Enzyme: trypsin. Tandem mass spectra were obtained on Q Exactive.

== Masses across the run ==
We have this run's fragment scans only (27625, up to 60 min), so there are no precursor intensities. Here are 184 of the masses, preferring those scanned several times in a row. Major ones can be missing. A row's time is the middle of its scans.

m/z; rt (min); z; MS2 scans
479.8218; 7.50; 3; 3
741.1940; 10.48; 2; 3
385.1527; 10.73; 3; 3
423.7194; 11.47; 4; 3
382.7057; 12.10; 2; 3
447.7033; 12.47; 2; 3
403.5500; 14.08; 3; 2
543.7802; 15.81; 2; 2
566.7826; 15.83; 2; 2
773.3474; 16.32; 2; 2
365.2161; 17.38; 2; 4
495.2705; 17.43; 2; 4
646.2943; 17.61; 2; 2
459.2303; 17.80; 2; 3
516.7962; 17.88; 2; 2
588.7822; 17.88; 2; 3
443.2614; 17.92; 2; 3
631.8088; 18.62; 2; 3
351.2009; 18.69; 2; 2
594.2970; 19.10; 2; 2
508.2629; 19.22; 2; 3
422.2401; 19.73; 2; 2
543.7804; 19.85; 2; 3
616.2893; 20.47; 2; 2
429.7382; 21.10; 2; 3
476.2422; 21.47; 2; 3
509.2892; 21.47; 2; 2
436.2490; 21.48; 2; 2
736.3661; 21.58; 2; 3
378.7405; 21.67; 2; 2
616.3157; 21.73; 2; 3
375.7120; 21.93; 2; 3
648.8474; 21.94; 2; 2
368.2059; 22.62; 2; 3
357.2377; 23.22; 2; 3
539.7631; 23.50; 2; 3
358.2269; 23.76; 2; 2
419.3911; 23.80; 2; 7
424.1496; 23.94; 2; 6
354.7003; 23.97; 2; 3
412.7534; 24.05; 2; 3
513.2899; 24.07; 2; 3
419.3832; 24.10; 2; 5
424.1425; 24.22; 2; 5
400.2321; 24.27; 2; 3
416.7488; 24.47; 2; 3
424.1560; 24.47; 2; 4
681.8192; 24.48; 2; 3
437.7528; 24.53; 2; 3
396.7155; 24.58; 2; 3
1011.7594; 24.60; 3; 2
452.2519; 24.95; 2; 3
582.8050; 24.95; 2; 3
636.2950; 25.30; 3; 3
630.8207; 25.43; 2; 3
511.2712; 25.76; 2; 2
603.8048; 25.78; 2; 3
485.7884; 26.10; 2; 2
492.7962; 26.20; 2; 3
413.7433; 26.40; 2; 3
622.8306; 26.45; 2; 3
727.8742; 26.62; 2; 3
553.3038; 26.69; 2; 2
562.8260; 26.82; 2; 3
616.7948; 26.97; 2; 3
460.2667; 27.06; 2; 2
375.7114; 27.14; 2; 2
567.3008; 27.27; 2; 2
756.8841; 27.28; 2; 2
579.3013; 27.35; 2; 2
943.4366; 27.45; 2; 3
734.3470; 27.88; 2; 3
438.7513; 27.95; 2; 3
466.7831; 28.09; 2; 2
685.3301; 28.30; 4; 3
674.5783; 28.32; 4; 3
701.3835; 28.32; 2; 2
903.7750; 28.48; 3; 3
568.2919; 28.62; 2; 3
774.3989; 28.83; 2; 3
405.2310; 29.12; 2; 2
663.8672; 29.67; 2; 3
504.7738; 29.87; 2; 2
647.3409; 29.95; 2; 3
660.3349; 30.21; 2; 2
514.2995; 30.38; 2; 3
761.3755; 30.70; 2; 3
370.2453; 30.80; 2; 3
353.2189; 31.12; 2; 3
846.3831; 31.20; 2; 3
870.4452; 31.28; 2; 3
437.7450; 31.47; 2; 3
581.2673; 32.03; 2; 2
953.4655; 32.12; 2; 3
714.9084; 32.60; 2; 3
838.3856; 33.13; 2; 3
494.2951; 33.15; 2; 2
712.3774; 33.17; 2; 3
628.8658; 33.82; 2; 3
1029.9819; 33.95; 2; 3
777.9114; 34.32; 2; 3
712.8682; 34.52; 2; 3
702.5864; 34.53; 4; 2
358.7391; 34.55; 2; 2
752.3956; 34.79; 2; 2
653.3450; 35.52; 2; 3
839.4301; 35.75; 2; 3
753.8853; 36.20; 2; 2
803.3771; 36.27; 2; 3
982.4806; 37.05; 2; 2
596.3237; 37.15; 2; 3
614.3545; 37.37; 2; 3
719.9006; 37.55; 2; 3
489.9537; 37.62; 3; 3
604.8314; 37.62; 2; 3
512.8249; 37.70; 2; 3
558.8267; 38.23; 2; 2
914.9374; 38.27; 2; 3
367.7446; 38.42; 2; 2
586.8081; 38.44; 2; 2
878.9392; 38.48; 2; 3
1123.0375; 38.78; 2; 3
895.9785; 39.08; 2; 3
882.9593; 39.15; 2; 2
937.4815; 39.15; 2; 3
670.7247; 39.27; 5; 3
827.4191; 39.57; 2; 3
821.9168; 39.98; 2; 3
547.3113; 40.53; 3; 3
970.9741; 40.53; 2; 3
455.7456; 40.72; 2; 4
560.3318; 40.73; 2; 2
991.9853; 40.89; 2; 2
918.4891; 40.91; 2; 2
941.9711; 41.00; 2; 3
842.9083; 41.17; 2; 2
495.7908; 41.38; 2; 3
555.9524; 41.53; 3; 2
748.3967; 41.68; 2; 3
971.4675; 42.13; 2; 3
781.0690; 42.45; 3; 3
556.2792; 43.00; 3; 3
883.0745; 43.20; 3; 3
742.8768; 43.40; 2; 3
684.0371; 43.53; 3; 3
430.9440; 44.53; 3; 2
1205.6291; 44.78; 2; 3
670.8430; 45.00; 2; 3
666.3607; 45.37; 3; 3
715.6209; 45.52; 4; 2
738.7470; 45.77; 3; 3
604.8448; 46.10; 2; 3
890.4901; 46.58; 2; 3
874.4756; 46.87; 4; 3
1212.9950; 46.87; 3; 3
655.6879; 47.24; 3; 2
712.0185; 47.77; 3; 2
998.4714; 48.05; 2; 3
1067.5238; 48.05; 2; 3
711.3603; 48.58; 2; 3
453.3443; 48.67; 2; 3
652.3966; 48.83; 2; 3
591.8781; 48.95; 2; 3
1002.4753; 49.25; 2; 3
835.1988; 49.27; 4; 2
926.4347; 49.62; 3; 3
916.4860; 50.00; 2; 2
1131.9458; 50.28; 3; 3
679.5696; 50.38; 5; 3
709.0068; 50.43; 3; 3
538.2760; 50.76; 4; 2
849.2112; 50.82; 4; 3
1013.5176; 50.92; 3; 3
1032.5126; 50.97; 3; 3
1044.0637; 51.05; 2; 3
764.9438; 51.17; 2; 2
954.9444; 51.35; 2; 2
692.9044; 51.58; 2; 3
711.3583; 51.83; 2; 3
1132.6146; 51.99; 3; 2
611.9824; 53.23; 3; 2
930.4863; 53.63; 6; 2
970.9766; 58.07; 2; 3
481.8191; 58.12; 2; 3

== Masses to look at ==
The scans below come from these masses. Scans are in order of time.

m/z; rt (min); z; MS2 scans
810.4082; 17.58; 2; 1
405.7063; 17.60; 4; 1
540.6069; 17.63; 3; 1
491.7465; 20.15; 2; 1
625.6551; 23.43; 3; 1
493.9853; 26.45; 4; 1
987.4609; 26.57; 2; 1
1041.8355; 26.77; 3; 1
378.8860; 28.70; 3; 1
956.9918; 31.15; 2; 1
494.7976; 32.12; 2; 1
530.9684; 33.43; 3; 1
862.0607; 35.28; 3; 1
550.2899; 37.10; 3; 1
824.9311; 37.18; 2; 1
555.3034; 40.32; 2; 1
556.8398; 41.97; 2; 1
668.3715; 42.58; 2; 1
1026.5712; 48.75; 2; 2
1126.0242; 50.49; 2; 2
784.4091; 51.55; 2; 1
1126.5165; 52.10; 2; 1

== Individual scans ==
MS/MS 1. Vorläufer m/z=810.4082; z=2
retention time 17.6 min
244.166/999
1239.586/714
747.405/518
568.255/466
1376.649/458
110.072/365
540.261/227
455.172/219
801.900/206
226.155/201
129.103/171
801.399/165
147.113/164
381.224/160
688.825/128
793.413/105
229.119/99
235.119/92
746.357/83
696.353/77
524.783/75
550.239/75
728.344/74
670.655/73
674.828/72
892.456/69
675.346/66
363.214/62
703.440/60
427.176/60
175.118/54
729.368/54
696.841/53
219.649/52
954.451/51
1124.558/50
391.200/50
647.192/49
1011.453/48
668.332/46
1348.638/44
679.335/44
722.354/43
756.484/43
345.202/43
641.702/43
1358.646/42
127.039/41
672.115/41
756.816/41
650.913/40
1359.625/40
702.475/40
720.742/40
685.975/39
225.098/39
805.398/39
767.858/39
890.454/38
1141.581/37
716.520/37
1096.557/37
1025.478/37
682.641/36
Annotation: 110.072 (imm H); 129.103 (y_1-H2O); 147.113 (y_1); 226.155 (y_2-H2O); 229.119 (b_2); 235.119 (int(HP)); 244.166 (y_2); 363.214 (y_3-H2O); 381.224 (y_3); 524.783 (y_9 2+); 688.825 (b_12 2+); 696.353 (y_12 2+); 801.399 (p-H2O 2+); 801.900 (p-NH3 2+); 892.456 (y_8); 954.451 (b_8); 1025.478 (b_9); 1096.557 (a_10); 1124.558 (b_10); 1239.586 (b_11); 1358.646 (b_12-H2O); 1359.625 (b_12-NH3); 1376.649 (b_12)
Matches:
- VEVEDRPEAVDHPK: confident, 99%

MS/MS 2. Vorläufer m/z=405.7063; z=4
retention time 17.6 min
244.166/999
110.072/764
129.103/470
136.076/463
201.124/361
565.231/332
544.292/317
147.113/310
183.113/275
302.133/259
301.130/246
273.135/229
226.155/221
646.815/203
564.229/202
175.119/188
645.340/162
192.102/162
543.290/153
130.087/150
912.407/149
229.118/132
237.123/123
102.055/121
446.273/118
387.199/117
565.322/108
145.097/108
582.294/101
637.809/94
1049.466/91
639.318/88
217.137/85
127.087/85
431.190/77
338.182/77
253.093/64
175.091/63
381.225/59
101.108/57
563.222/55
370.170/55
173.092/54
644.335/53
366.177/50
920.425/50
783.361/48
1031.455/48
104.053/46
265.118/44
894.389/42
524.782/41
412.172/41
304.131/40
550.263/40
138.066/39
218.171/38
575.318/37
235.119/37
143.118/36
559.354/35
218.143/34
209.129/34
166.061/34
Same neutral mass as scan 1, in a different charge state and at about the same time. Shared peaks include that scan's b_2, y_1, y_2, y_3 and y_9 2+.
Annotation: 101.108 (imm K); 102.055 (imm E); 110.072 (imm H); 129.103 (y_1-H2O); 130.087 (y_1-NH3); 147.113 (y_1); 201.124 (a_2); 226.155 (y_2-H2O); 229.118 (b_2); 244.166 (y_2); 381.225 (y_3); 524.782 (y_9 2+); 582.294 (y_10 2+); 637.809 (y_11-H2O 2+); 646.815 (y_11 2+)
Matches:
- VEVEDRPEAVDHPK: confident, 99%

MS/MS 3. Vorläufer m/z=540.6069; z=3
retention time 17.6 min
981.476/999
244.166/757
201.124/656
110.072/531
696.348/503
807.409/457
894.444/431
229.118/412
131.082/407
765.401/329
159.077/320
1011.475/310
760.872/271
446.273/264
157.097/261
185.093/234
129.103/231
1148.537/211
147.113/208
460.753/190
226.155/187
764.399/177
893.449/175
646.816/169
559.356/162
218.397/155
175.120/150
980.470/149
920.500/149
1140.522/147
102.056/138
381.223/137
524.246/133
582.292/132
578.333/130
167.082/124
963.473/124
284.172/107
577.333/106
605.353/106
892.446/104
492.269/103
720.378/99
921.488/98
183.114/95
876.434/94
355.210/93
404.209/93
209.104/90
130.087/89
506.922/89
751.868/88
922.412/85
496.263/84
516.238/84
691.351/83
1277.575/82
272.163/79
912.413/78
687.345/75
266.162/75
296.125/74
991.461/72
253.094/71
The same neutral mass as scan 2, at another charge and at about the same time. The peaks in common include that scan's b_2, y_1, y_2, y_3, y_10 2+ and y_11 2+.
Annotation: 102.056 (imm E); 110.072 (imm H); 129.103 (y_1-H2O); 130.087 (y_1-NH3); 147.113 (y_1); 201.124 (a_2); 226.155 (y_2-H2O); 229.118 (b_2); 244.166 (y_2); 381.223 (y_3); 404.209 (b_7-H2O 2+); 582.292 (y_10 2+); 646.816 (y_11 2+); 687.345 (y_12-H2O 2+); 696.348 (y_12 2+); 751.868 (y_13-H2O 2+); 760.872 (y_13 2+); 807.409 (b_7-H2O); 892.446 (y_8)
Matches:
- VEVEDRPEAVDHPK: confident, 99%

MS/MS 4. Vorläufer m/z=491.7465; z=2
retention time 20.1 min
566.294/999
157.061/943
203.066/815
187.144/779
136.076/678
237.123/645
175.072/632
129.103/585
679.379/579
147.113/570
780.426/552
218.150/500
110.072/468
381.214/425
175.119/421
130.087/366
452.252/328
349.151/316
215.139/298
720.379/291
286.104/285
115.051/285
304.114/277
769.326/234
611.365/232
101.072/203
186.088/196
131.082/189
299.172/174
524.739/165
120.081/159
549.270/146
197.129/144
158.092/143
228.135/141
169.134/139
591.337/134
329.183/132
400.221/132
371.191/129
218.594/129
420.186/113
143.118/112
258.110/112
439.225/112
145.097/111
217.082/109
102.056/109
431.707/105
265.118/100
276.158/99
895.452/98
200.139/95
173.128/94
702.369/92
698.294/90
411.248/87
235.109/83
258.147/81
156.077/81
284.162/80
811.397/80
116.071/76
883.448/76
Annotation: 129.103 (y_1-H2O); 130.087 (y_1-NH3); 136.076 (imm Y); 147.113 (y_1); 158.092 (int(NA-CO)); 175.072 (a_2); 186.088 (int(NA)); 187.144 (int(TL-CO)); 197.129 (int(TL-H2O)); 200.139 (y_2-H2O); 203.066 (b_2); 215.139 (int(TL)); 217.082 (int(DT)); 218.150 (y_2); 228.135 (int(LN)); 235.109 (int(AY)); 286.104 (b_3-H2O); 299.172 (int(LNA)); 304.114 (b_3); 329.183 (int(TLN)); 349.151 (int(NAY)); 381.214 (y_3); 400.221 (int(TLNA)); 420.186 (int(NAYA)); 439.225 (y_8-H2O 2+); 452.252 (y_4); 549.270 (y_5-NH3); 566.294 (y_5); 679.379 (y_6); 780.426 (y_7); 895.452 (y_8)
Matches:
- SDTLNAYAK: confident, 99%

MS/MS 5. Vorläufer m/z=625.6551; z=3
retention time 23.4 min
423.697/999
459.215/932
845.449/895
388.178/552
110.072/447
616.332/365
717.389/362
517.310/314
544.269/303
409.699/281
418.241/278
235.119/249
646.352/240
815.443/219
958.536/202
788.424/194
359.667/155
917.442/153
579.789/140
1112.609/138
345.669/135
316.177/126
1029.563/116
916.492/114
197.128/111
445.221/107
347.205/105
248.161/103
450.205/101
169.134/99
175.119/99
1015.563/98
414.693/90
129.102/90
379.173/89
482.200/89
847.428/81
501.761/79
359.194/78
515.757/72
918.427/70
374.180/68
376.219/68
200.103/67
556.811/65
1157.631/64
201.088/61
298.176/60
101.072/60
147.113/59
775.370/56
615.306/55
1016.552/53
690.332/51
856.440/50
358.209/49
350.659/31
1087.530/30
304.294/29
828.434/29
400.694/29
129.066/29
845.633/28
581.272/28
Annotation: 101.072 (a_2); 110.072 (imm H); 129.066 (b_2); 175.119 (y_1); 200.103 (int(GAA)); 201.088 (int(AE)); 347.205 (y_3); 350.659 (b_7-H2O 2+); 359.667 (b_7 2+); 379.173 (b_8-H2O 2+); 388.178 (b_8 2+); 414.693 (b_9-H2O 2+); 418.241 (y_4); 423.697 (b_9 2+); 459.215 (b_10 2+); 482.200 (b_5); 515.757 (b_11 2+); 517.310 (y_5); 544.269 (b_12 2+); 579.789 (b_13 2+); 581.272 (b_6); 615.306 (b_14 2+); 646.352 (y_6); 717.389 (y_7); 788.424 (y_8); 845.449 (y_9); 958.536 (y_10); 1029.563 (y_11); 1087.530 (b_12); 1157.631 (y_13)
Matches:
- AGTHDVHGAALGAAEVAATR: confident, 99%
Looks chimeric with: HPVTPWGVQTK (2+, m/z 625.34): 147.113 (y_1); 235.119 (b_2); 248.161 (y_2); 376.219 (y_3); 815.443 (y_7); 916.492 (y_8); 1015.563 (y_9); 1112.609 (y_10)

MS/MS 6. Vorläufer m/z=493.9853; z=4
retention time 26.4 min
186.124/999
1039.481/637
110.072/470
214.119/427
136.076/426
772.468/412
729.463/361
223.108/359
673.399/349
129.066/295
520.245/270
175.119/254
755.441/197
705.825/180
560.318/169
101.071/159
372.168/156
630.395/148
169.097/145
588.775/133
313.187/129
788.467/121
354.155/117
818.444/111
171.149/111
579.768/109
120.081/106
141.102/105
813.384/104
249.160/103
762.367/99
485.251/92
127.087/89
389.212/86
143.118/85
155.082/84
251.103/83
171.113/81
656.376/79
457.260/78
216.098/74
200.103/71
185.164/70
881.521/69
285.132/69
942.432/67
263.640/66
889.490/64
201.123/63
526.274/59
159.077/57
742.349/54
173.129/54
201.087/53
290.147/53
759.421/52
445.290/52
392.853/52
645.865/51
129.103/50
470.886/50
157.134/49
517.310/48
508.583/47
Annotation: 101.071 (a_2); 110.072 (imm H); 120.081 (imm F); 129.066 (b_2); 136.076 (imm Y); 175.119 (y_1); 200.103 (b_3); 216.098 (int(GAS)); 263.640 (y_4 2+); 290.147 (y_2); 354.155 (int(SFH-H2O)); 372.168 (int(SFH)); 389.212 (y_3); 392.853 (y_10 3+); 470.886 (y_12 3+); 485.251 (int(ISFH)); 508.583 (y_13 3+); 520.245 (y_9 2+); 526.274 (y_4); 579.768 (y_10-H2O 2+); 588.775 (y_10 2+); 705.825 (y_12 2+); 742.349 (y_6); 762.367 (y_13 2+); 813.384 (y_7); 942.432 (y_8); 1039.481 (y_9)
Matches:
- AGASYISFHPEASEHVDR: confident, 99%

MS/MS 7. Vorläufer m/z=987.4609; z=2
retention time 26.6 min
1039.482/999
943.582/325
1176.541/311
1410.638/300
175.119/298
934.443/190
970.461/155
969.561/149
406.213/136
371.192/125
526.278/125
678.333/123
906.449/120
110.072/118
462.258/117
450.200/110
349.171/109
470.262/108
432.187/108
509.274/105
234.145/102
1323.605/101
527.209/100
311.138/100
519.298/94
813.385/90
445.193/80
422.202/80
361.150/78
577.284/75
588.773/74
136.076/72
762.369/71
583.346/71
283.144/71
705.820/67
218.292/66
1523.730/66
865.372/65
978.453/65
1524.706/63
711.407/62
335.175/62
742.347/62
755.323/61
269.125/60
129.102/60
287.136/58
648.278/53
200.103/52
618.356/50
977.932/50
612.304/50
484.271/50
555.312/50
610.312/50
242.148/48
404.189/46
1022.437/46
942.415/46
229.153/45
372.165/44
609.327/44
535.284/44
Annotation: 110.072 (imm H); 136.076 (imm Y); 175.119 (y_1); 200.103 (b_3); 269.125 (b_4-H2O); 287.136 (b_4); 372.165 (int(SFH)); 422.202 (a_5); 432.187 (b_5-H2O); 450.200 (b_5); 526.278 (y_4); 588.773 (y_10 2+); 705.820 (y_12 2+); 742.347 (y_6); 762.369 (y_13 2+); 813.385 (y_7); 906.449 (a_9); 934.443 (b_9); 978.453 (p-NH3 2+); 1039.482 (y_9); 1176.541 (y_10); 1323.605 (y_11); 1410.638 (y_12); 1523.730 (y_13)
Matches:
- AGASYISFHPEASEHVDR isolated at M+1: confident, 99%

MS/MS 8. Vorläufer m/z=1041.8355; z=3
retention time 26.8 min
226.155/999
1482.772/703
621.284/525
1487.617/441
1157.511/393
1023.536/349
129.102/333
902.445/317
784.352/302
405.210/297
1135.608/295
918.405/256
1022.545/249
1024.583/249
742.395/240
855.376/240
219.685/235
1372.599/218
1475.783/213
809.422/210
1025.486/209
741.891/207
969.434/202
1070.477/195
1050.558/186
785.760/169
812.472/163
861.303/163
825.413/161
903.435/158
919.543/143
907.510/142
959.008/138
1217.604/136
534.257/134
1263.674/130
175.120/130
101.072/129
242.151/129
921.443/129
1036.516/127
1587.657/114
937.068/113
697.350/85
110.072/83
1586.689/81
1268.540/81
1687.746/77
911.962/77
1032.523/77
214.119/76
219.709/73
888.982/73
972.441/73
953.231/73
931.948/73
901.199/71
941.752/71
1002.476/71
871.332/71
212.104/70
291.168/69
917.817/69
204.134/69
Annotation: 101.072 (imm Q); 129.102 (y_1-H2O); 204.134 (y_2); 214.119 (b_3); 291.168 (y_3); 405.210 (y_4); 534.257 (y_5); 621.284 (y_6); 784.352 (y_7); 855.376 (y_8); 969.434 (y_9); 1070.477 (y_10); 1135.608 (b_12); 1157.511 (y_11); 1263.674 (b_13); 1268.540 (y_12-NH3); 1372.599 (y_13); 1487.617 (y_14); 1586.689 (y_15); 1687.746 (y_16)
Matches:
- GGVPKPPSSSQIQTATVDSQSTNAYSENSGK isolated at M+1: confident, 99%

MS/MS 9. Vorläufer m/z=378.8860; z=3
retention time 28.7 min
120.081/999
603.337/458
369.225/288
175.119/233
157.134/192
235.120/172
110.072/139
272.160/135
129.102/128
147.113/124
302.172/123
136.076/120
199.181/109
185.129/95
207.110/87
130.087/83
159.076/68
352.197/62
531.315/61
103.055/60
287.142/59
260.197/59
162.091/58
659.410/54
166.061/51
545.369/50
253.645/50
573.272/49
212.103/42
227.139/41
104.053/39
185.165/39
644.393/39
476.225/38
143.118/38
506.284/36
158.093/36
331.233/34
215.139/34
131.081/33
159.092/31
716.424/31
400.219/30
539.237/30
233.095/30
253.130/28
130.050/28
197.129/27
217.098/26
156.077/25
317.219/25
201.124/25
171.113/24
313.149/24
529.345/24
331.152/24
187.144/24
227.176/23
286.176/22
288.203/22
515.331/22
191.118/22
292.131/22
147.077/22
Annotation: 110.072 (imm H); 120.081 (imm F); 131.081 (int(SA-CO)); 157.134 (int(AL-CO)); 158.093 (y_1-NH3); 159.076 (int(SA)); 175.119 (y_1); 185.129 (int(AL)); 199.181 (int(LI-CO)); 207.110 (a_2); 217.098 (b_2-H2O); 227.176 (int(LI)); 235.120 (int(PH)); 253.645 (y_4 2+); 272.160 (int(SAL)); 302.172 (y_5 2+); 352.197 (y_3-NH3); 369.225 (y_3); 506.284 (y_4); 603.337 (y_5); 716.424 (y_6)
Matches:
- FSALIPHPPR: fairly confident, 85%

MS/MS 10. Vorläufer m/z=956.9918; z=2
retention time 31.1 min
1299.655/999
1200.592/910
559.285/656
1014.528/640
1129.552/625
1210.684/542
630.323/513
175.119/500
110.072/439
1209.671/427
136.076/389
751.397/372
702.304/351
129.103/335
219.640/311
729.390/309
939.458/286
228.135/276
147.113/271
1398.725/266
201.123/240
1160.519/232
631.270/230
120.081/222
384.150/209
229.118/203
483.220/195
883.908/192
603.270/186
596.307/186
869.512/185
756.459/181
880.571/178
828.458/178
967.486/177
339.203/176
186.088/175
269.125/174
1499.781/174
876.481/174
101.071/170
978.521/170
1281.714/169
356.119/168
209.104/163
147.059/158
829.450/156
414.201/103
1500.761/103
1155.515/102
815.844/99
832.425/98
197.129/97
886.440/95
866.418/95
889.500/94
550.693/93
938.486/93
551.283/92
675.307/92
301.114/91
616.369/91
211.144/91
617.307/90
Annotation: 101.071 (imm Q); 175.119 (y_1); 186.088 (int(GQ)); 201.123 (a_2); 229.118 (b_2); 301.114 (int(DGQ)); 414.201 (b_4); 559.285 (y_5); 596.307 (b_6-H2O); 630.323 (y_6); 729.390 (y_7); 828.458 (y_8); 939.458 (b_10-NH3); 1014.528 (y_10); 1129.552 (y_11); 1200.592 (y_12); 1299.655 (y_13); 1398.725 (y_14); 1499.781 (y_15)
Matches:
- LDGQTVVADGEVVAPEASR: fairly confident, 90%

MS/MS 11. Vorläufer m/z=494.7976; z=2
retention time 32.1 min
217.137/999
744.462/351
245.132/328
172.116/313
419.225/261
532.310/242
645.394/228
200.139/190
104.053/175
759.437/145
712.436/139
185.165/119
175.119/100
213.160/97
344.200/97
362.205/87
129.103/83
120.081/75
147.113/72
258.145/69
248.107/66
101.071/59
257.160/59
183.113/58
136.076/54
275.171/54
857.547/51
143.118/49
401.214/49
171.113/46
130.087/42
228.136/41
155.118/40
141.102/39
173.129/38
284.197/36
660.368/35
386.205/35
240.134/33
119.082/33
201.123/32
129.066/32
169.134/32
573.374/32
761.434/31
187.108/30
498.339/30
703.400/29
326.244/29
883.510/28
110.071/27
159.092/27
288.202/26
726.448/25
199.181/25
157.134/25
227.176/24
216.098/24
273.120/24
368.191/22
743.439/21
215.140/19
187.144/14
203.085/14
Annotation: 101.071 (imm Q); 104.053 (imm M); 129.103 (y_1-H2O); 130.087 (y_1-NH3); 143.118 (int(IG-CO)); 147.113 (y_1); 171.113 (int(IG)); 185.165 (int(IV-CO)); 199.181 (int(LI-CO)); 213.160 (int(IV)); 216.098 (int(SQ)); 217.137 (a_2); 227.176 (int(LI)); 245.132 (b_2); 257.160 (y_2-H2O); 258.145 (y_2-NH3); 273.120 (int(GSQ)); 275.171 (y_2); 284.197 (int(LIG)); 326.244 (int(IVL)); 344.200 (b_3); 362.205 (y_3); 386.205 (int(IGSQ)); 401.214 (y_4-H2O); 419.225 (y_4); 532.310 (y_5); 645.394 (y_6); 726.448 (y_7-H2O); 744.462 (y_7); 857.547 (y_8)
Matches:
- MIVLIGSQK: confident, 99%

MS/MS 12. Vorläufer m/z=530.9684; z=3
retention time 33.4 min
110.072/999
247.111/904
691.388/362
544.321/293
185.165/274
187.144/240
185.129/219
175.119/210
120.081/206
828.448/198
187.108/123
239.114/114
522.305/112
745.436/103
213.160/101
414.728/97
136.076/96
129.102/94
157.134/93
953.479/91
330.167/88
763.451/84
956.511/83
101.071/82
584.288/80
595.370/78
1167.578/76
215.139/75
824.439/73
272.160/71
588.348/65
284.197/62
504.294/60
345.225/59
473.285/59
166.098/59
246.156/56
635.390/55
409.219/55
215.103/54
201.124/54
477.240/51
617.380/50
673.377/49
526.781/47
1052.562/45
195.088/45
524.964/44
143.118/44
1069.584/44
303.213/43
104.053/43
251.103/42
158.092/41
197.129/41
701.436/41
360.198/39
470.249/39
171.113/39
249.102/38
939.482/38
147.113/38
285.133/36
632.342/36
Annotation: 101.071 (imm Q); 110.072 (imm H); 120.081 (imm F); 143.118 (int(GL-CO)); 157.134 (int(AI-CO)); 158.092 (y_1-NH3); 171.113 (int(GL)); 175.119 (y_1); 185.129 (int(AI)); 239.114 (b_2); 246.156 (y_2); 272.160 (int(TGL)); 284.197 (int(GLL)); 285.133 (int(HF)); 360.198 (y_3); 409.219 (b_4); 414.728 (y_7 2+); 470.249 (y_8-NH3 2+); 473.285 (y_4); 504.294 (b_5-H2O); 522.305 (b_5); 524.964 (p-H2O 3+); 526.781 (y_9-NH3 2+); 544.321 (y_5); 617.380 (b_6-H2O); 635.390 (b_6); 673.377 (b_12 2+); 691.388 (y_6); 745.436 (b_7-H2O); 763.451 (b_7); 828.448 (y_7); 939.482 (y_8-NH3); 956.511 (y_8); 1052.562 (y_9-NH3); 1069.584 (y_9)
Matches:
- HTGLLLQHFAINAR: confident, 99%

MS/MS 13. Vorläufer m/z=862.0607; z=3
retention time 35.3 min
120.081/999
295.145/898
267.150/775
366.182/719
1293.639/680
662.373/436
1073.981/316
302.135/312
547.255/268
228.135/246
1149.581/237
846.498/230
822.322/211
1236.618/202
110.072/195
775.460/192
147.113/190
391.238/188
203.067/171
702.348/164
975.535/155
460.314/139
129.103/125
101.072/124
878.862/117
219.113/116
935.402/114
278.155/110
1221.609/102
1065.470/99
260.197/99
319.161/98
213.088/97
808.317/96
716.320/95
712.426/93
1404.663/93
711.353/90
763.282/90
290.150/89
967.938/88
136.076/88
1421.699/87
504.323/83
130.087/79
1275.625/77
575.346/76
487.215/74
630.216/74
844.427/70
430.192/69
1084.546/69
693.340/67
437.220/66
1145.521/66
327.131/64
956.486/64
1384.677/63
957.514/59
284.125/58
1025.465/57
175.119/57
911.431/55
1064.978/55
Annotation: 101.072 (imm Q); 110.072 (imm H); 120.081 (imm F); 129.103 (y_1-H2O); 130.087 (y_1-NH3); 136.076 (imm Y); 147.113 (y_1); 213.088 (int(PD)); 219.113 (int(FA)); 267.150 (a_2); 278.155 (y_2); 284.125 (int(APD)); 290.150 (int(FAA)); 295.145 (b_2); 327.131 (int(PDN)); 366.182 (b_3); 391.238 (y_3); 437.220 (b_4); 504.323 (y_4); 712.426 (y_6); 878.862 (b_15 2+); 956.486 (y_8); 967.938 (y_16 2+); 1025.465 (y_17 2+); 1064.978 (y_18-H2O 2+); 1065.470 (y_18-NH3 2+); 1073.981 (y_18 2+); 1084.546 (y_9); 1221.609 (y_10); 1384.677 (y_11)
Matches:
- FFAAPDNGTYDYHQEDAHILMK isolated at M+1: fairly confident, 90%
Looks chimeric with: SDVQGSC(+71.04)EAISDSLLK (2+, m/z 861.92): 203.067 (b_2); 260.197 (y_2); 302.135 (b_3); 430.192 (b_4); 460.314 (y_4); 487.215 (b_5); 662.373 (y_6); 775.460 (y_7); 846.498 (y_8); 975.535 (y_9); 1149.581 (y_10); 1236.618 (y_11); 1293.639 (y_12); 1421.699 (y_13)

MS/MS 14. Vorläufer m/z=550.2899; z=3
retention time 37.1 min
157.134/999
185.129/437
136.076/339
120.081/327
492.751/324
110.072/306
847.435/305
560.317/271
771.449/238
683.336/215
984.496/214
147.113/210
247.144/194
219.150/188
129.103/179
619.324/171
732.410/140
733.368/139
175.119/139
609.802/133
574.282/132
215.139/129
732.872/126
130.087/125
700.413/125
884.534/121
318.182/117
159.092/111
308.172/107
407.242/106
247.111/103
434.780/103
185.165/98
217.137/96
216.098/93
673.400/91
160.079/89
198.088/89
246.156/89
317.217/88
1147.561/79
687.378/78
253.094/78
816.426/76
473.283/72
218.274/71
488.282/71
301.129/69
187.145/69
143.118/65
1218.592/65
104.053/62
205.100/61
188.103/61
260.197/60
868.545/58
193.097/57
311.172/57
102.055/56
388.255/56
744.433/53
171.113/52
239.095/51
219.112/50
Annotation: 110.072 (imm H); 120.081 (imm F); 129.103 (y_1-H2O); 130.087 (y_1-NH3); 136.076 (imm Y); 143.118 (int(IG-CO)); 147.113 (y_1); 157.134 (a_2); 171.113 (int(IG)); 185.129 (b_2); 219.112 (int(FA)); 219.150 (int(VF-CO)); 247.144 (int(VF)); 253.094 (int(HD)); 260.197 (y_2); 301.129 (int(YH)); 317.217 (y_3); 318.182 (int(VFA)); 388.255 (y_4); 492.751 (y_9 2+); 574.282 (y_10 2+); 609.802 (y_11 2+); 619.324 (y_6); 683.336 (y_12 2+); 732.410 (y_7); 732.872 (y_13 2+); 733.368 (y_13 2+ M+1); 847.435 (y_8); 984.496 (y_9); 1147.561 (y_10); 1218.592 (y_11)
Matches:
- AIVFAYHDIGC(+71.04)AGLK: confident, 99%

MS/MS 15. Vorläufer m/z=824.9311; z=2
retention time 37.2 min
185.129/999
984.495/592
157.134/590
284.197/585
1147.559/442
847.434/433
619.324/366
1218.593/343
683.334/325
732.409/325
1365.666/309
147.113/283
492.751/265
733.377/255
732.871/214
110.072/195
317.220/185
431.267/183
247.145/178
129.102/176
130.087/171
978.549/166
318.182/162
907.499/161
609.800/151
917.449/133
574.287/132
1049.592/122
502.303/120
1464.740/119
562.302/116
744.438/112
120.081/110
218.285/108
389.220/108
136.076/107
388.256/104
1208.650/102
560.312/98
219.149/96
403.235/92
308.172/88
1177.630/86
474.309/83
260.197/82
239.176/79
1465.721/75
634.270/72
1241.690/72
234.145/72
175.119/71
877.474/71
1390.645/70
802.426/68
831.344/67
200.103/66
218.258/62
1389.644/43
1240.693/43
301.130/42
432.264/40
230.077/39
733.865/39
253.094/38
The same neutral mass as scan 14, in a different charge state and at about the same time. Shared peaks include that scan's y_9, y_9 2+, y_10, y_10 2+, y_11, y_11 2+, y_12 2+ and y_13 2+.
Annotation: 110.072 (imm H); 120.081 (imm F); 129.102 (y_1-H2O); 130.087 (y_1-NH3); 136.076 (imm Y); 147.113 (y_1); 157.134 (a_2); 185.129 (b_2); 219.149 (int(VF-CO)); 247.145 (int(VF)); 253.094 (int(HD)); 260.197 (y_2); 284.197 (b_3); 301.130 (int(YH)); 317.220 (y_3); 318.182 (int(VFA)); 388.256 (y_4); 431.267 (b_4); 474.309 (a_5); 492.751 (y_9 2+); 502.303 (b_5); 562.302 (y_5); 574.287 (y_10 2+); 609.800 (y_11 2+); 619.324 (y_6); 683.334 (y_12 2+); 732.409 (y_7); 732.871 (y_13 2+); 733.377 (y_13 2+ M+1); 802.426 (b_7); 847.434 (y_8); 917.449 (b_8); 984.495 (y_9); 1147.559 (y_10); 1218.593 (y_11); 1365.666 (y_12); 1464.740 (y_13)
Matches:
- AIVFAYHDIGC(+71.04)AGLK: confident, 99%
Looks chimeric with: NDDEQAAYALGASLGR (2+, m/z 825.89): 175.119 (y_1); 230.077 (b_2); 560.312 (y_6); 744.438 (y_8); 907.499 (y_9); 1177.630 (y_12)

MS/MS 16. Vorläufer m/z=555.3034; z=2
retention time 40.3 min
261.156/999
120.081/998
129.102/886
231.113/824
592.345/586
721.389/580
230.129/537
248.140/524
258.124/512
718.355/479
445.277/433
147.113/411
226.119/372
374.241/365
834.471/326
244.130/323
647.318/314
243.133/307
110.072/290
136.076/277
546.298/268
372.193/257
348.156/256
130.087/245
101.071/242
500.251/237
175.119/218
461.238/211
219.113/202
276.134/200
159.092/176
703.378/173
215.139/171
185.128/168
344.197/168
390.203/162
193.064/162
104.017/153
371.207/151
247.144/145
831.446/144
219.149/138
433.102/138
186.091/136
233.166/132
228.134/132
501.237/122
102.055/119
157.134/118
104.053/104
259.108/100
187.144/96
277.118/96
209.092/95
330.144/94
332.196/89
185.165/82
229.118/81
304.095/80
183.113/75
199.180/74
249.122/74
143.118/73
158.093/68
Annotation: 101.071 (a_1); 102.055 (imm E); 120.081 (imm F); 129.102 (y_1-H2O); 130.087 (y_1-NH3); 147.113 (y_1); 157.134 (int(AL-CO)); 185.128 (int(AL)); 215.139 (int(IE-CO)); 219.113 (int(FA)); 228.134 (int(LN)); 243.133 (int(IE)); 244.130 (y_2-NH3); 248.140 (a_2); 249.122 (int(EF-CO)); 258.124 (b_2-H2O); 259.108 (b_2-NH3); 261.156 (y_2); 276.134 (b_2); 277.118 (int(EF)); 330.144 (int(EFA-H2O)); 332.196 (int(FAL)); 348.156 (int(EFA)); 371.207 (b_3-H2O); 372.193 (b_3-NH3); 374.241 (y_3); 390.203 (int(FIE)); 445.277 (y_4); 461.238 (int(IEFA)); 500.251 (b_4-H2O); 501.237 (b_4-NH3); 546.298 (p-H2O 2+); 592.345 (y_5); 647.318 (b_5-H2O); 703.378 (y_6-H2O); 718.355 (b_6-H2O); 721.389 (y_6); 831.446 (b_7-H2O); 834.471 (y_7)
Matches:
- QFIEFALNK: confident, 99%

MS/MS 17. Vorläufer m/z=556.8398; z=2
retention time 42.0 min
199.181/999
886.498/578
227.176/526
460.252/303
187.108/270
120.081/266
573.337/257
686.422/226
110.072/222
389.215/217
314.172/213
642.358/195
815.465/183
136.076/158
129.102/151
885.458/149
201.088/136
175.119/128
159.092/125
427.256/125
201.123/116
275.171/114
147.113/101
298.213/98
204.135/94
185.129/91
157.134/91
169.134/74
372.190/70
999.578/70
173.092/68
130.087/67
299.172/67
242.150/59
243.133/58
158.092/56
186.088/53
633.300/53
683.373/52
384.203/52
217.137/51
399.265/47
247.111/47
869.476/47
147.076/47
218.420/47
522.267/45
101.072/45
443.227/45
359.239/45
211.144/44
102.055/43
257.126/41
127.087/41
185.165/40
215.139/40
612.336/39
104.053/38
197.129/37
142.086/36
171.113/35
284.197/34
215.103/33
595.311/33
Annotation: 102.055 (imm E); 129.102 (y_1-H2O); 130.087 (y_1-NH3); 147.113 (y_1); 157.134 (int(LA-CO)); 158.092 (int(AN-CO)); 173.092 (int(AE-CO)); 185.129 (int(LA)); 186.088 (int(AN)); 187.108 (y_2-NH3); 199.181 (a_2); 201.088 (int(AE)); 204.135 (y_2); 215.139 (int(EL-CO)); 227.176 (b_2); 243.133 (int(EL)); 257.126 (int(ANA)); 275.171 (y_3); 298.213 (b_3); 299.172 (int(LAN)); 314.172 (int(LAE)); 372.190 (y_4-NH3); 389.215 (y_4); 427.256 (b_4); 443.227 (y_5-NH3); 460.252 (y_5); 573.337 (y_6); 686.422 (y_7); 815.465 (y_8); 869.476 (y_9-NH3); 886.498 (y_9); 999.578 (y_10)
Matches:
- LLAELLANAGK: confident, 99%

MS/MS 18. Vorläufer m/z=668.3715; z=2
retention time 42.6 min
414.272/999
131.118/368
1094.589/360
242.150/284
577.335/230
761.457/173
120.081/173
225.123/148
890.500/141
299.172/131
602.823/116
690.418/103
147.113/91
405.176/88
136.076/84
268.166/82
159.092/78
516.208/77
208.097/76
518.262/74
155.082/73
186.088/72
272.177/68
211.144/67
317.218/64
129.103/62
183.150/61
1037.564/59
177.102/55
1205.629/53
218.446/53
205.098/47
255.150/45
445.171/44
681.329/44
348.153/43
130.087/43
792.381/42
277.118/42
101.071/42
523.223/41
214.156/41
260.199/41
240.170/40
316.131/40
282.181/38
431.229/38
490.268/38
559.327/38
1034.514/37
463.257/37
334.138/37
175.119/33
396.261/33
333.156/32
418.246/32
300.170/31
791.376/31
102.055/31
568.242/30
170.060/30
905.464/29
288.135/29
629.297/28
Annotation: 101.071 (imm Q); 102.055 (imm E); 120.081 (imm F); 129.103 (y_1-H2O); 130.087 (y_1-NH3); 136.076 (imm Y); 147.113 (y_1); 155.082 (int(PG)); 177.102 (int(GF-CO)); 186.088 (int(QG)); 205.098 (int(GF)); 214.156 (a_2); 225.123 (b_2-NH3); 242.150 (b_2); 260.199 (y_2); 268.166 (int(PGI)); 277.118 (int(FE)); 299.172 (b_3); 316.131 (int(GFE-H2O)); 317.218 (y_3); 333.156 (int(QGF)); 334.138 (int(GFE)); 348.153 (int(FEA)); 396.261 (y_4-H2O); 405.176 (int(GFEA)); 414.272 (y_4); 431.229 (int(LYPG)); 577.335 (y_5); 602.823 (y_11-H2O 2+); 629.297 (b_6-NH3); 690.418 (y_6); 761.457 (y_7); 890.500 (y_8); 1037.564 (y_9); 1094.589 (y_10); 1205.629 (y_11-NH3)
Matches:
- IQGFEALYPGIK: confident, 99%

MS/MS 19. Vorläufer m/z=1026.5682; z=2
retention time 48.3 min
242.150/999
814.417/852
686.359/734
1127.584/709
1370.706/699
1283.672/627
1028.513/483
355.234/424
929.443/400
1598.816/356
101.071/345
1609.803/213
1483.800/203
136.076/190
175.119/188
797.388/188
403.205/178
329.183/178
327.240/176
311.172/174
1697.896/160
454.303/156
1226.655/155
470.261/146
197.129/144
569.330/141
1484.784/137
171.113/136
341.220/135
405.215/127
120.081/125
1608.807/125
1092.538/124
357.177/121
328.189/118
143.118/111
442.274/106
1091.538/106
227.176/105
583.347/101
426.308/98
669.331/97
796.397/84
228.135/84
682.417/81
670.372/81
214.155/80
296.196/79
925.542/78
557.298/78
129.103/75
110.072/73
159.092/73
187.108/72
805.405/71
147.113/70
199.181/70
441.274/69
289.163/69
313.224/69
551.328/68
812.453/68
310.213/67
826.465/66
Annotation: 101.071 (a_2); 175.119 (y_1); 187.108 (int(SV)); 199.181 (int(LL-CO)); 214.155 (a_3); 227.176 (int(LL)); 242.150 (b_3); 289.163 (y_2); 327.240 (a_4); 328.189 (int(LVD)); 355.234 (b_4); 403.205 (y_3); 426.308 (a_5); 441.274 (int(LLVD)); 454.303 (b_5); 569.330 (b_6); 669.331 (y_6-NH3); 682.417 (b_7); 686.359 (y_6); 797.388 (y_7-NH3); 814.417 (y_7); 826.465 (b_9); 925.542 (b_10); 929.443 (y_8); 1028.513 (y_9); 1127.584 (y_10); 1226.655 (y_11); 1283.672 (y_12); 1370.706 (y_13); 1483.800 (y_14); 1598.816 (y_15); 1697.896 (y_16)
Matches:
- GALLVDLSGVVVDQPSVNNR: fairly confident, 90%

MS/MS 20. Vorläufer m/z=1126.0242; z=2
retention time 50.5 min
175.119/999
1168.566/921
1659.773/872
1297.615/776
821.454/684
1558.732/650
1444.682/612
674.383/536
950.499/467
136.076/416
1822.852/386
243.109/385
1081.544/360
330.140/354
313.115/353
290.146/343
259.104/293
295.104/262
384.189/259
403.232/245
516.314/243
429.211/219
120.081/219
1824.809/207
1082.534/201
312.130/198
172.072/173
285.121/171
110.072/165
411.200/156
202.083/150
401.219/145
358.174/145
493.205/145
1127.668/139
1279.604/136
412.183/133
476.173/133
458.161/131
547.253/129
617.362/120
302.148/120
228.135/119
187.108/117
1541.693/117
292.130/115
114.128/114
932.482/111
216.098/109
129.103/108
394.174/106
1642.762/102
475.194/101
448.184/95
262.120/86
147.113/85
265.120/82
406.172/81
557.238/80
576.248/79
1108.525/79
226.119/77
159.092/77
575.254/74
Annotation: 120.081 (imm F); 136.076 (imm Y); 172.072 (int(NG)); 175.119 (y_1); 187.108 (b_2); 202.083 (int(SN)); 216.098 (int(TN)); 243.109 (int(NGA)); 259.104 (int(SNG)); 262.120 (int(NF)); 265.120 (int(YT)); 290.146 (y_2); 292.130 (int(GAY)); 330.140 (int(SNGA)); 358.174 (b_4); 401.219 (a_5); 403.232 (y_3); 406.172 (int(NGAY)); 411.200 (b_5-H2O); 412.183 (b_5-NH3); 429.211 (b_5); 516.314 (y_4); 575.254 (b_6-NH3); 617.362 (y_5); 674.383 (y_6); 821.454 (y_7); 932.482 (y_8-H2O); 950.499 (y_8); 1081.544 (y_9); 1168.566 (y_10); 1279.604 (y_11-H2O); 1297.615 (y_11); 1444.682 (y_12); 1541.693 (y_13-NH3); 1558.732 (y_13); 1642.762 (y_14-NH3); 1659.773 (y_14); 1822.852 (y_15)
Matches:
- VSNGAYTNFESMEFGTLIDR: confident, 99%

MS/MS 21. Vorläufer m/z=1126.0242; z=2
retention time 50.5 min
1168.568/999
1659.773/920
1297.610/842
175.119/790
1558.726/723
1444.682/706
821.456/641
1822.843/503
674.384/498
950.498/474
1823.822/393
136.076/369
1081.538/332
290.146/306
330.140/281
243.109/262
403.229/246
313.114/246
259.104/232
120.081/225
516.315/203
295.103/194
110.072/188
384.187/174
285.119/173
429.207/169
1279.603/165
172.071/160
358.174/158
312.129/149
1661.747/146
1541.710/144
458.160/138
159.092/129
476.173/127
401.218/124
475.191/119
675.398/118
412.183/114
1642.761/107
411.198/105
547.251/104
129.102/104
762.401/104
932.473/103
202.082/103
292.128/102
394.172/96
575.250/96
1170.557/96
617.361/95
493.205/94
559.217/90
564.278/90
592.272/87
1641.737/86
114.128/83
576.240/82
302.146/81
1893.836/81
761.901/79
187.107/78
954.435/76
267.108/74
The same precursor as scan 20 and at about the same time. Recurring here: scan 20's y_8, y_9, y_10, y_11, y_12, y_13, y_14 and y_15.
Annotation: 120.081 (imm F); 136.076 (imm Y); 172.071 (int(NG)); 175.119 (y_1); 187.107 (b_2); 202.082 (int(SN)); 243.109 (int(NGA)); 259.104 (int(SNG)); 290.146 (y_2); 292.128 (int(GAY)); 330.140 (int(SNGA)); 358.174 (b_4); 401.218 (a_5); 403.229 (y_3); 411.198 (b_5-H2O); 412.183 (b_5-NH3); 429.207 (b_5); 516.315 (y_4); 564.278 (a_6); 575.250 (b_6-NH3); 592.272 (b_6); 617.361 (y_5); 674.384 (y_6); 821.456 (y_7); 932.473 (y_8-H2O); 950.498 (y_8); 954.435 (b_9); 1081.538 (y_9); 1168.568 (y_10); 1279.603 (y_11-H2O); 1297.610 (y_11); 1444.682 (y_12); 1541.710 (y_13-NH3); 1558.726 (y_13); 1642.761 (y_14-NH3); 1659.773 (y_14); 1822.843 (y_15)
Matches:
- VSNGAYTNFESMEFGTLIDR: confident, 99%

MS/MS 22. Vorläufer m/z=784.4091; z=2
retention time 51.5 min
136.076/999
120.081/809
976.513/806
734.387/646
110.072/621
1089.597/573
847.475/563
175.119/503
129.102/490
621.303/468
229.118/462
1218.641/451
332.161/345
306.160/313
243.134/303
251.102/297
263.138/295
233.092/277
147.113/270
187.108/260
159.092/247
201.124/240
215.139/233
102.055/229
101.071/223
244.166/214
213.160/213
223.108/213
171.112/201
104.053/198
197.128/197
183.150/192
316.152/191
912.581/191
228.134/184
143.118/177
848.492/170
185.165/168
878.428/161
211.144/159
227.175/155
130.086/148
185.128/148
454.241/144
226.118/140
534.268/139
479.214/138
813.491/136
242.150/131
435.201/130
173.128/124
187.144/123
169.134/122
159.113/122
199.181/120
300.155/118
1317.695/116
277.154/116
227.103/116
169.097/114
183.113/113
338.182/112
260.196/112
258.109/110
Annotation: 102.055 (imm E); 104.053 (imm M); 136.076 (imm Y); 159.113 (int(SV-CO)); 169.097 (int(SV-H2O)); 173.128 (int(IS-CO)); 175.119 (y_1); 183.113 (int(IS-H2O)); 187.108 (int(SV)); 199.181 (int(II-CO)); 201.124 (int(IS)); 215.139 (int(EL-CO)); 223.108 (a_2); 227.175 (int(II)); 229.118 (int(VE)); 233.092 (b_2-H2O); 243.134 (int(EL)); 251.102 (b_2); 306.160 (y_2); 316.152 (int(SVE)); 332.161 (b_3-H2O); 435.201 (y_3); 479.214 (b_4); 534.268 (y_4); 621.303 (y_5); 734.387 (y_6); 847.475 (y_7); 976.513 (y_8); 1089.597 (y_9); 1218.641 (y_10)
Matches:
- YSVELEIISVEMR: confident, 99%

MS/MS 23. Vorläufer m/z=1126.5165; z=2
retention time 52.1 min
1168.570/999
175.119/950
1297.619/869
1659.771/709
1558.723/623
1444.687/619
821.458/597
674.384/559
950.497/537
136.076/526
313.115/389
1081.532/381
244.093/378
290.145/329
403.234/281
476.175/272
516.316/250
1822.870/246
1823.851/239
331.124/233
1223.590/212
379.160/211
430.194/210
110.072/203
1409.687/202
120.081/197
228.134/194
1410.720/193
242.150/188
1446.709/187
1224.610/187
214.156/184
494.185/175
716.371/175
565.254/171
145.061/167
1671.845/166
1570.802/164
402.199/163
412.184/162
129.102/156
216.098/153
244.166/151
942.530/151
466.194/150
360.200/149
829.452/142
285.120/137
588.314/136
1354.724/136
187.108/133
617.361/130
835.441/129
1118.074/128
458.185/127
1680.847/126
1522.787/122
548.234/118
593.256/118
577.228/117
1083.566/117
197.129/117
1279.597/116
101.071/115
Compared with scan 20, the neutral mass is about 0.98 Da heavier. Recurring here: that scan's y_7, y_8, y_9, y_10, y_11, y_12, y_13 and y_14. Shifted by that mass: that scan's b_5 to 430.194.
Annotation: 120.081 (imm F); 136.076 (imm Y); 175.119 (y_1); 187.108 (b_2); 216.098 (int(TN)); 244.093 (int(N(+0.98)GA)); 290.145 (y_2); 331.124 (int(SN(+0.98)GA)); 379.160 (int(YTN)); 402.199 (a_5); 403.234 (y_3); 412.184 (b_5-H2O); 430.194 (b_5); 516.316 (y_4); 593.256 (b_6); 617.361 (y_5); 674.384 (y_6); 821.458 (y_7); 950.497 (y_8); 1081.532 (y_9); 1168.570 (y_10); 1279.597 (y_11-H2O); 1297.619 (y_11); 1444.687 (y_12); 1558.723 (y_13); 1659.771 (y_14)
Matches:
- VSN(+0.98)GAYTNFESMEFGTLIDR: fairly confident, 95%

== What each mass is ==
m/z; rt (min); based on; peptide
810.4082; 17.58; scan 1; VEVEDRPEAVDHPK
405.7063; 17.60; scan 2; VEVEDRPEAVDHPK
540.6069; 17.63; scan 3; VEVEDRPEAVDHPK
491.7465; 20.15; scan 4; SDTLNAYAK
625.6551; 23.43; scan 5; AGTHDVHGAALGAAEVAATR
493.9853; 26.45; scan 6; AGASYISFHPEASEHVDR
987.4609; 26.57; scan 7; AGASYISFHPEASEHVDR isolated at M+1
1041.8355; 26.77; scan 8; GGVPKPPSSSQIQTATVDSQSTNAYSENSGK isolated at M+1
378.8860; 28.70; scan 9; FSALIPHPPR
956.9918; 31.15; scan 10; LDGQTVVADGEVVAPEASR
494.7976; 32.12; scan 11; MIVLIGSQK
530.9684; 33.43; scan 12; HTGLLLQHFAINAR
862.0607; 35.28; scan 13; FFAAPDNGTYDYHQEDAHILMK isolated at M+1
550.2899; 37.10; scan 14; AIVFAYHDIGC(+71.04)AGLK
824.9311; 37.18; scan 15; AIVFAYHDIGC(+71.04)AGLK
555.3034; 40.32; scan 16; QFIEFALNK
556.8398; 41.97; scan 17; LLAELLANAGK
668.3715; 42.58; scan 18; IQGFEALYPGIK
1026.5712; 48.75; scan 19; GALLVDLSGVVVDQPSVNNR
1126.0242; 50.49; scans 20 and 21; VSNGAYTNFESMEFGTLIDR
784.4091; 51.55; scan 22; YSVELEIISVEMR
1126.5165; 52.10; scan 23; VSN(+0.98)GAYTNFESMEFGTLIDR